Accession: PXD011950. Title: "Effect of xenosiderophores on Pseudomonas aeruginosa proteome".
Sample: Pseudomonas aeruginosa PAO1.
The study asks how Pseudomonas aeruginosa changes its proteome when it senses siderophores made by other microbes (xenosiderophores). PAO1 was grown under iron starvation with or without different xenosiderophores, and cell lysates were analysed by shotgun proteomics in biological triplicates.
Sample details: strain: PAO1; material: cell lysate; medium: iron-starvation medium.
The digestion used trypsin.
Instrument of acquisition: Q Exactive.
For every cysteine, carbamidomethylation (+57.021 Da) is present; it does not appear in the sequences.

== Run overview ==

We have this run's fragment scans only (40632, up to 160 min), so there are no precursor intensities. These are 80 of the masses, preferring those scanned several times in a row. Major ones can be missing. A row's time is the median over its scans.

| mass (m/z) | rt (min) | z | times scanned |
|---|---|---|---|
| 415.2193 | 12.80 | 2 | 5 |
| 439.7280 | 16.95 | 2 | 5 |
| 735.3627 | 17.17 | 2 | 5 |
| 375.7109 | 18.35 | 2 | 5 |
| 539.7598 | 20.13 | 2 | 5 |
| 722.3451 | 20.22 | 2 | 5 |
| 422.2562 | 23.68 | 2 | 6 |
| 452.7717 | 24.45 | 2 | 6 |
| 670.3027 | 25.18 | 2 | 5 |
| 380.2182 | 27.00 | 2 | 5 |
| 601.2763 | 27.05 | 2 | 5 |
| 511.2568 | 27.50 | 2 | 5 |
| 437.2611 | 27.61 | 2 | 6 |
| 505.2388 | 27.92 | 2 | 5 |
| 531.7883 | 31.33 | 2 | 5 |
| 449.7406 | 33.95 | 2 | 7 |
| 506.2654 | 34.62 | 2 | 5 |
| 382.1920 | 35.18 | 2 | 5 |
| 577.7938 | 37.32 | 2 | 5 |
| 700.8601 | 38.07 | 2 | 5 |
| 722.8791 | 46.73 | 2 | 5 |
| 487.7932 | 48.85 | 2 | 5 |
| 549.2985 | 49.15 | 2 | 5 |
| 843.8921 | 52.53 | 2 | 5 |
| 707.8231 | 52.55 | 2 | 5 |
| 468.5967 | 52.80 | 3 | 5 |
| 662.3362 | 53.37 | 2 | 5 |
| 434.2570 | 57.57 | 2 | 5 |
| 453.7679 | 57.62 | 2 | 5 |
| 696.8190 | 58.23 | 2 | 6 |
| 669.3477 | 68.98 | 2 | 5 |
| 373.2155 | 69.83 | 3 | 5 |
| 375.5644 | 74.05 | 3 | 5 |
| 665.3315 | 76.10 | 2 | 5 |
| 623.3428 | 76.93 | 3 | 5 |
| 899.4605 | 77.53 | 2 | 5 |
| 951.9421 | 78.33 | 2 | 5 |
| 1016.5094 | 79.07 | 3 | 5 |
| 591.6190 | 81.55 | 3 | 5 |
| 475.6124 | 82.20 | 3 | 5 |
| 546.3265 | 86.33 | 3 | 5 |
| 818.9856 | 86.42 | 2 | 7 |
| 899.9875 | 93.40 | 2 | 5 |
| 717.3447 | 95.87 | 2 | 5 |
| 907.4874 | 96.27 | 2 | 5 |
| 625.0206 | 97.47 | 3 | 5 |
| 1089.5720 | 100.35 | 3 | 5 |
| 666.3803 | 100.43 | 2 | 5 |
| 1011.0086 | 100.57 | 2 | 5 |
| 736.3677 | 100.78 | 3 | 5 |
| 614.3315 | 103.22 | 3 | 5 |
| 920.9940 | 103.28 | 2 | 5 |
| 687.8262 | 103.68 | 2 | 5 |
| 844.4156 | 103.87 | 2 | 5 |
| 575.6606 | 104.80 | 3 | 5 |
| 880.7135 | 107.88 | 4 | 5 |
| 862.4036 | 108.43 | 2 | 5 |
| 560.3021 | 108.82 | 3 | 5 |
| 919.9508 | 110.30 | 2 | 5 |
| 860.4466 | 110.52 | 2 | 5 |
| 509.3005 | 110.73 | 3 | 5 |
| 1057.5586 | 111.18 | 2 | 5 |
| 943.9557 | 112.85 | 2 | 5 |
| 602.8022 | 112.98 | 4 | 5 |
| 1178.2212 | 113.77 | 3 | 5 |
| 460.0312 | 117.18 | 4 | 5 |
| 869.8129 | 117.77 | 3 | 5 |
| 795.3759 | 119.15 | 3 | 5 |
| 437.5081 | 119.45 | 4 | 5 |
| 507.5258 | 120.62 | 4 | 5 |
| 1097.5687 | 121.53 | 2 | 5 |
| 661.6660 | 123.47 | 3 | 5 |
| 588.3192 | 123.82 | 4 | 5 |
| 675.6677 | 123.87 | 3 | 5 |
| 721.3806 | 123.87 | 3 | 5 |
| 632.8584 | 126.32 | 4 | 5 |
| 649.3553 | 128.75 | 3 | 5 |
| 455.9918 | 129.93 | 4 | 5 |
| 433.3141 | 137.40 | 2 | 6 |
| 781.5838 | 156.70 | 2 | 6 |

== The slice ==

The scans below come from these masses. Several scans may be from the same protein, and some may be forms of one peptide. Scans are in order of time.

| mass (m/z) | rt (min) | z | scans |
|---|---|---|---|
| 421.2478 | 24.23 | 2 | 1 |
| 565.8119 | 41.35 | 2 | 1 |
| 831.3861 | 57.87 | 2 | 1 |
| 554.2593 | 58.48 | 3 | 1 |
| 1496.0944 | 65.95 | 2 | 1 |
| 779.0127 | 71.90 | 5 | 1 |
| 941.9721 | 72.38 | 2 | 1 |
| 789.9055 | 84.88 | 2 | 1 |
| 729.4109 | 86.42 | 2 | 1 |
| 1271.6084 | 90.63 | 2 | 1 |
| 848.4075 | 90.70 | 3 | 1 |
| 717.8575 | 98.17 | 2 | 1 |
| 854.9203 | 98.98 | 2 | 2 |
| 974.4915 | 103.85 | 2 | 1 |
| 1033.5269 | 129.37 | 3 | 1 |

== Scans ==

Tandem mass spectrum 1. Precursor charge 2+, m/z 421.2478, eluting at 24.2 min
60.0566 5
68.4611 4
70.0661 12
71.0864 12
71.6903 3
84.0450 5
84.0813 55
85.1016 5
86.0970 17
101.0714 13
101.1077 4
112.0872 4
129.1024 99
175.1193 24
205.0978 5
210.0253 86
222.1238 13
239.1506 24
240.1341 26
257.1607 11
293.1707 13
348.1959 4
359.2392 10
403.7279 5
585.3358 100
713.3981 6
Top candidate: KQPELAR
Certainty: firm
Source protein: Uncharacterized protein (PA2820, Q9I023)
Ions assigned: 175.1193 y1 +R, 359.2392 y3 +LA, 585.3358 y5 +PE, 293.1707 y5^2, 713.3981 y6 +Q, 257.1607 b2 +KQ, 348.1959 y6-H2O^2, 239.1506 b2-H2O, 240.1341 b2-NH3, 101.1077 a1, 70.0661 imm P, 84.0450 imm E-H2O, 84.0813 imm K-NH3, 86.0970 imm L/I, 101.0714 imm Q, 112.0872 imm R-NH3

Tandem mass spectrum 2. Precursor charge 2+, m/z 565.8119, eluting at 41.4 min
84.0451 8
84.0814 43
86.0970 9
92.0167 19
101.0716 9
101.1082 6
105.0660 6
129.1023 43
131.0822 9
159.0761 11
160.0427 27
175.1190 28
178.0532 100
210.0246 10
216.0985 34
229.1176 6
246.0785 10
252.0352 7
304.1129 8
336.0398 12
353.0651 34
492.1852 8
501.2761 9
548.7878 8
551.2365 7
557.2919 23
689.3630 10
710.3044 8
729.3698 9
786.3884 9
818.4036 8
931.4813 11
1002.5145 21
Top candidate: KALEDAGATVR
Certainty: firm
Source protein: Protease PfpI (pfpI, Q9I6D8)
Ions assigned: 175.1190 y1 +R, 689.3630 y7, 818.4036 y8 +E, 931.4813 y9 +L, 1002.5145 y10 +A, 557.2919 b5, 101.1082 a1, 84.0451 imm E-H2O, 84.0814 imm K-NH3, 86.0970 imm L/I

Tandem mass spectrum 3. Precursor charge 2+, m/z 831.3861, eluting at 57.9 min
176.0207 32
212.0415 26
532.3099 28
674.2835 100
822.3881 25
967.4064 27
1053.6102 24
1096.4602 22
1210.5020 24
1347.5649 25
Top candidate: SLIHNESSEQEMTR as its M+1 isotope
Certainty: good
Source protein: Type II secretion system protein E (xcpR, Q00512)
Ions assigned: 1096.4602 y9, 1210.5020 y10 +N, 1347.5649 y11 +H, 674.2835 y11^2

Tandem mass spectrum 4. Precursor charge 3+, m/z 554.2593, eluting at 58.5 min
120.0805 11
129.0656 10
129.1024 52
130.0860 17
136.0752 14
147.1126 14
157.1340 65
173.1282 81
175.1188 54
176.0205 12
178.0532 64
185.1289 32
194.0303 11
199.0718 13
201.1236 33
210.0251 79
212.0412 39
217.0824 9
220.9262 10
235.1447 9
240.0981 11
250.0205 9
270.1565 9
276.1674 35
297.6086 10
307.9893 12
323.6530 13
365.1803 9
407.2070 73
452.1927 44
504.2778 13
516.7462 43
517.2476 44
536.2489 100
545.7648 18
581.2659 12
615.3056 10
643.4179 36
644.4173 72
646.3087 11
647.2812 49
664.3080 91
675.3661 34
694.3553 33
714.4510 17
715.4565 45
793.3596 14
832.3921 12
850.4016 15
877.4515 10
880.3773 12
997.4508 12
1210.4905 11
Top candidate: SLIHNESSEQEMTR
Certainty: firm
Source protein: Type II secretion system protein E (xcpR, Q00512)
Ions assigned: 175.1188 y1 +R, 276.1674 y2 +T, 407.2070 y3 +M, 536.2489 y4 +E, 664.3080 y5 +Q, 793.3596 y6 +E, 880.3773 y7 +S, 1210.4905 y10 +NES, 201.1236 b2 +SL, 694.3553 b6, 997.4508 b9 +SSE, 646.3087 y5-H2O, 647.2812 y5-NH3, 323.6530 y5-H2O^2, 850.4016 b8-H2O, 173.1282 a2, 199.0718 internal ES-H2O, 217.0824 internal ES

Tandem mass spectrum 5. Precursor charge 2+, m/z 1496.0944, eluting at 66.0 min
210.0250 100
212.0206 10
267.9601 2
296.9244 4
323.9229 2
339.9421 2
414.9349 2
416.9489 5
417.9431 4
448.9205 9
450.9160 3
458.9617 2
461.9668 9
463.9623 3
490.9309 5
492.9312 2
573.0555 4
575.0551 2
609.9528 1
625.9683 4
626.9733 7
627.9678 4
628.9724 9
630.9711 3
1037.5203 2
Top candidate: unknown

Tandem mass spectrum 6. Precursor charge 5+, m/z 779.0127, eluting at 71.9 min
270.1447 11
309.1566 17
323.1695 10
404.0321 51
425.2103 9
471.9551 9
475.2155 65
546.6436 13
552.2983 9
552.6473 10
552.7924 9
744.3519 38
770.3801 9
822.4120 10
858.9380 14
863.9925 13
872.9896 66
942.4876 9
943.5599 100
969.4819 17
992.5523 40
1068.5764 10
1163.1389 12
Top candidate: no confident match

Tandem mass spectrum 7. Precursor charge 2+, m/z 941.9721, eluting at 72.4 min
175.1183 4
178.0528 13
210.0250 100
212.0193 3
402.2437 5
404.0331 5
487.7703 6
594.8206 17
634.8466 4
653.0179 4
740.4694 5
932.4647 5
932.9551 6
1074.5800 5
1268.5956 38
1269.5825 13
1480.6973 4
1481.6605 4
Top candidate: no reliable match

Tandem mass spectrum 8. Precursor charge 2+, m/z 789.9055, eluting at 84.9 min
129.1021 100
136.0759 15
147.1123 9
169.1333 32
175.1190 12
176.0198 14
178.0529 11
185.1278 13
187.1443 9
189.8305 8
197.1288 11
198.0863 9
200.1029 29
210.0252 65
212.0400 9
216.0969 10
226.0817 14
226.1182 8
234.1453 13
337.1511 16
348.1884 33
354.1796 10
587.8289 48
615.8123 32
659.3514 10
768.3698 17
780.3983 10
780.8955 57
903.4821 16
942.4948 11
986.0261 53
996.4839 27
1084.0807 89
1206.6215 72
Top candidate: no confident match

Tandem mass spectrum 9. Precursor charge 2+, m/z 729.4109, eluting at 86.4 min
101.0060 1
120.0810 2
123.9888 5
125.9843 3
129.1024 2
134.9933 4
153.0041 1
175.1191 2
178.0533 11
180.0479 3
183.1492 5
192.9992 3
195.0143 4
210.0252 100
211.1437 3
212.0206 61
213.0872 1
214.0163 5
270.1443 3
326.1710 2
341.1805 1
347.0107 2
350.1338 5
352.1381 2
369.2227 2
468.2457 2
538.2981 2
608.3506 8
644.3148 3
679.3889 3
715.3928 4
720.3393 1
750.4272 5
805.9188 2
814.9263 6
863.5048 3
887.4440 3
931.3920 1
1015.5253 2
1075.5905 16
Top candidate: TAPLPDIAAPAAPPR
Certainty: good
Source protein: Type II secretion system protein E (xcpR, Q00512)
Ions assigned: 175.1191 y1 +R, 369.2227 y3 +PP, 608.3506 y6 +PAA, 679.3889 y7 +A, 750.4272 y8 +A, 863.5048 y9 +I, 1075.5905 y11 +PD, 538.2981 y11^2, 270.1443 b3 +TAP

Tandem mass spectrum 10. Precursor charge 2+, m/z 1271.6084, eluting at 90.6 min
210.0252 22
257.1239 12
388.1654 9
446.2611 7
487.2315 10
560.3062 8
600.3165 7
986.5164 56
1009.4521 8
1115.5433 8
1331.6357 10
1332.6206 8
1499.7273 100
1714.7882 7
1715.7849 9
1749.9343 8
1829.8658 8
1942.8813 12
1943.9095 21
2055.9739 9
Top candidate: ANAMVLNNSQPASEEPSELNEGLK
Certainty: good
Source protein: Uncharacterized protein (PA2820, Q9I023)
Ions assigned: 446.2611 y4, 560.3062 y5 +N, 986.5164 y9, 1115.5433 y10 +E, 1331.6357 y12 +SE, 1499.7273 y14 +PA, 1714.7882 y16 +SQ, 1942.8813 y18 +NN, 2055.9739 y19 +L, 257.1239 b3 +ANA, 388.1654 b4 +M, 487.2315 b5 +V, 600.3165 b6 +L, 1715.7849 y16 isotope

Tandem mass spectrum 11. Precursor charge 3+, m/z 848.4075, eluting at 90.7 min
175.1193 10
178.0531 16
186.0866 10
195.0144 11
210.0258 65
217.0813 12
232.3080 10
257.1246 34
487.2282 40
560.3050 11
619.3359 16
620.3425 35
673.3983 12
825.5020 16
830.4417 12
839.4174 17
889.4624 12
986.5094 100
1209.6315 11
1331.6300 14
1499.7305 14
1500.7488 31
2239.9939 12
Top candidate: ANAMVLNNSQPASEEPSELNEGLK as its M+1 isotope
Certainty: fair
Alternatives: ANAMVLNN[+0.9840]SQPASEEPSELNEGLK - speculative; ANAMVLN[+0.9840]NSQPASEEPSELNEGLK - speculative
A deamidated peptide is hard to tell from a heavier isotope of the unmodified one.
Source protein: Uncharacterized protein (PA2820, Q9I023)
Ions assigned (best match): 560.3050 y5, 673.3983 y6 +L, 889.4624 y8 +SE, 986.5094 y9 +P, 1331.6300 y12 +SEE, 1499.7305 y14 +PA, 186.0866 b2 +AN, 257.1246 b3 +A, 487.2282 b5 +MV, 217.0813 internal SE

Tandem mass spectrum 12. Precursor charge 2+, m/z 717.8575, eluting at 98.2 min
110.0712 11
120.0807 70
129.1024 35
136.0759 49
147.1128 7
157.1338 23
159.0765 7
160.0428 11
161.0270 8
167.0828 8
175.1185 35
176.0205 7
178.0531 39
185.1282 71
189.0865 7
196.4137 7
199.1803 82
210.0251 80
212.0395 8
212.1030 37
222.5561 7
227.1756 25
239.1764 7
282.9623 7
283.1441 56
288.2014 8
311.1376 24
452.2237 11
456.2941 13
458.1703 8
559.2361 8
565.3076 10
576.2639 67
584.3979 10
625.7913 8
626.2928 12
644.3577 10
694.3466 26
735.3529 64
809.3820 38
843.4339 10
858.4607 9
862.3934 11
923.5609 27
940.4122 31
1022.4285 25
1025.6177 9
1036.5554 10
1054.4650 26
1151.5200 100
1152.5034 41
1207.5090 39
Top candidate: LAVPNMDEATFAR
Certainty: firm
Source protein: Probable transcriptional regulator (PA1269, Q9I475)
Ions assigned: 175.1185 y1 +R, 565.3076 y5, 694.3466 y6 +E, 809.3820 y7 +D, 940.4122 y8 +M, 1054.4650 y9 +N, 1151.5200 y10 +P, 576.2639 y10^2, 625.7913 y11^2 +V, 185.1282 b2 +LA, 157.1338 a2, 458.1703 internal PNMD, 120.0807 imm F, 626.2928 y11^2 isotope

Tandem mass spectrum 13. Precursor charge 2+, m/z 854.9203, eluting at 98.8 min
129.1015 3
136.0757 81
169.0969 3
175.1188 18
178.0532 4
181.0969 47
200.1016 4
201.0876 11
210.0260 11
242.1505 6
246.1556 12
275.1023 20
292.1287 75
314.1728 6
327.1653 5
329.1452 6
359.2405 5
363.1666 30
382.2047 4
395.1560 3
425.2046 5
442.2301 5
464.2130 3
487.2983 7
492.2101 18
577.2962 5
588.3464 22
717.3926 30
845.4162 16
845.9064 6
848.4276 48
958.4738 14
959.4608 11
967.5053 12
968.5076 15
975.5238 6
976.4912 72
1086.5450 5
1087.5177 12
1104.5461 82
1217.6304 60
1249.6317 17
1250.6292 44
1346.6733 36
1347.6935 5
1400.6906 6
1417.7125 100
Top candidate: YQAELQQMETQLAR
Certainty: firm
Source protein: Uncharacterized protein (PA2820, Q9I023)
Ions assigned: 175.1188 y1 +R, 246.1556 y2 +A, 359.2405 y3 +L, 487.2983 y4 +Q, 588.3464 y5 +T, 717.3926 y6 +E, 848.4276 y7 +M, 976.4912 y8 +Q, 1104.5461 y9 +Q, 1217.6304 y10 +L, 1346.6733 y11 +E, 1417.7125 y12 +A, 292.1287 b2 +YQ, 363.1666 b3 +A, 492.2101 b4 +E, 958.4738 y8-H2O, 959.4608 y8-NH3, 1086.5450 y9-H2O, 1087.5177 y9-NH3, 1400.6906 y12-NH3, 275.1023 b2-NH3, 464.2130 a4, 845.9064 precursor-H2O^2, 200.1016 internal QA, 201.0876 internal AE, 242.1505 internal LQ, 314.1728 internal AEL, 329.1452 internal QAE, 442.2301 internal QAEL, 136.0757 imm Y

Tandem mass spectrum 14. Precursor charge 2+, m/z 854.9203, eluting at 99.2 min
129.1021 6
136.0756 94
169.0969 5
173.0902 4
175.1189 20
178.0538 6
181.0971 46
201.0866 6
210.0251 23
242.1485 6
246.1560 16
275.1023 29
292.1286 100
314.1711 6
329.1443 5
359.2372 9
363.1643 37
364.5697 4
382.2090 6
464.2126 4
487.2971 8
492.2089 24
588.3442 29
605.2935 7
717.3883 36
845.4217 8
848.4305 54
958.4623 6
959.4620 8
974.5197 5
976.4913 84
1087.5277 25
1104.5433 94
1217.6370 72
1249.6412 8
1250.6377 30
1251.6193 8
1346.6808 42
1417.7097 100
The same precursor as scan 13 and at about the same time. The peaks in common include scan 13's y5, y6, y7, y8, y9, y10, y11 and y12.
Top candidate: YQAELQQMETQLAR
Certainty: firm
Source protein: Uncharacterized protein (PA2820, Q9I023)
Ions assigned: 175.1189 y1 +R, 246.1560 y2 +A, 359.2372 y3 +L, 487.2971 y4 +Q, 588.3442 y5 +T, 717.3883 y6 +E, 848.4305 y7 +M, 976.4913 y8 +Q, 1104.5433 y9 +Q, 1217.6370 y10 +L, 1346.6808 y11 +E, 1417.7097 y12 +A, 292.1286 b2 +YQ, 363.1643 b3 +A, 492.2089 b4 +E, 605.2935 b5 +L, 959.4620 y8-NH3, 1087.5277 y9-NH3, 275.1023 b2-NH3, 464.2126 a4, 173.0902 internal AE-CO, 201.0866 internal AE, 242.1485 internal LQ, 314.1711 internal AEL, 329.1443 internal QAE, 136.0756 imm Y

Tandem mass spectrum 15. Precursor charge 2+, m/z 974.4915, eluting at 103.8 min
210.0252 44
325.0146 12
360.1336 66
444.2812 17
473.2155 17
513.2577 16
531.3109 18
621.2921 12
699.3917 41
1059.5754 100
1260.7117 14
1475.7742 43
Top candidate: CAQISESLPGQFVSPSLK
Certainty: good
Source protein: Uncharacterized protein (PA2820, Q9I023)
Ions assigned: 444.2812 y4, 531.3109 y5 +S, 1059.5754 y10, 1475.7742 y14, 360.1336 b3 +CAQ, 473.2155 b4 +I

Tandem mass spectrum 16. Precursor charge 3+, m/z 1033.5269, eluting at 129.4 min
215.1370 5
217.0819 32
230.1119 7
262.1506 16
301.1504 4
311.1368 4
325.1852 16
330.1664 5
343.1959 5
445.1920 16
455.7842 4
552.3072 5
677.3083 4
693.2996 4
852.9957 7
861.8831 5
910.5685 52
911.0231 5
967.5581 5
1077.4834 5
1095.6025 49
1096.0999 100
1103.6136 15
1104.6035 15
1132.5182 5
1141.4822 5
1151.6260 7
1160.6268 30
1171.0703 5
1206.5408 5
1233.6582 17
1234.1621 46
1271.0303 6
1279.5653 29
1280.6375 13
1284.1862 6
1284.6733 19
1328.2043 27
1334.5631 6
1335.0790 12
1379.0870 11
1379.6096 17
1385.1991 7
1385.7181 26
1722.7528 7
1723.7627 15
Top candidate: SELDSTFEPCLDRPLAEIDPVELAILR
Certainty: good
Source protein: Transcription antitermination protein NusB (nusB, Q9HWX6)
Ions assigned: 910.5685 y8, 455.7842 y8^2, 852.9957 y15^2, 1095.6025 y19^2, 1233.6582 y21^2 +FE, 1284.1862 y22^2 +T, 1385.1991 y24^2 +DS, 217.0819 b2 +SE, 330.1664 b3 +L, 445.1920 b4 +D, 1279.5653 b11, 1151.6260 y20-NH3^2, 1096.0999 y19^2 isotope, 1234.1621 y21^2 isotope

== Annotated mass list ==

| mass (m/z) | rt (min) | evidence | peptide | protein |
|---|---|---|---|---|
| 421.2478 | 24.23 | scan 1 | KQPELAR | Uncharacterized protein (Q9I023) |
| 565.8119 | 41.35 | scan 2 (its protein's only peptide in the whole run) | KALEDAGATVR | pfpI (rests on one peptide) |
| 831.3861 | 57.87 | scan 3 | SLIHNESSEQEMTR as its M+1 isotope | xcpR |
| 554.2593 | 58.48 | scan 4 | SLIHNESSEQEMTR | xcpR |
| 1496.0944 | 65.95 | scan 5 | unknown | - |
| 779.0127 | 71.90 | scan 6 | unknown | - |
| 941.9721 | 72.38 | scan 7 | unknown | - |
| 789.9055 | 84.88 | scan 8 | unknown | - |
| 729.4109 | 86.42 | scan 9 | TAPLPDIAAPAAPPR | xcpR |
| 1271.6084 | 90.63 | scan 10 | ANAMVLNNSQPASEEPSELNEGLK | Uncharacterized protein (Q9I023) |
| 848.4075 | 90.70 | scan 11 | ANAMVLNNSQPASEEPSELNEGLK as its M+1 isotope (uncertain) | Uncharacterized protein (Q9I023) |
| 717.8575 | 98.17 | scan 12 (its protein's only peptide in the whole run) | LAVPNMDEATFAR | Probable transcriptional regulator (Q9I475) (rests on one peptide) |
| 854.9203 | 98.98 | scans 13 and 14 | YQAELQQMETQLAR | Uncharacterized protein (Q9I023) |
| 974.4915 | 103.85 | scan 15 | CAQISESLPGQFVSPSLK | Uncharacterized protein (Q9I023) |
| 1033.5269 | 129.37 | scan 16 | SELDSTFEPCLDRPLAEIDPVELAILR | nusB |

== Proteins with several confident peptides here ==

- Scans 1, 10, 11, 13, 14 and 15: 4 peptides of Uncharacterized protein (PA2820, Q9I023). These scans cover residues 48-65 and 198-242 of its 257 residues.
- Scans 3, 4 and 9: 2 peptides of Type II secretion system protein E (xcpR, Q00512). These scans cover residues 3-17 and 455-468 of its 502 residues.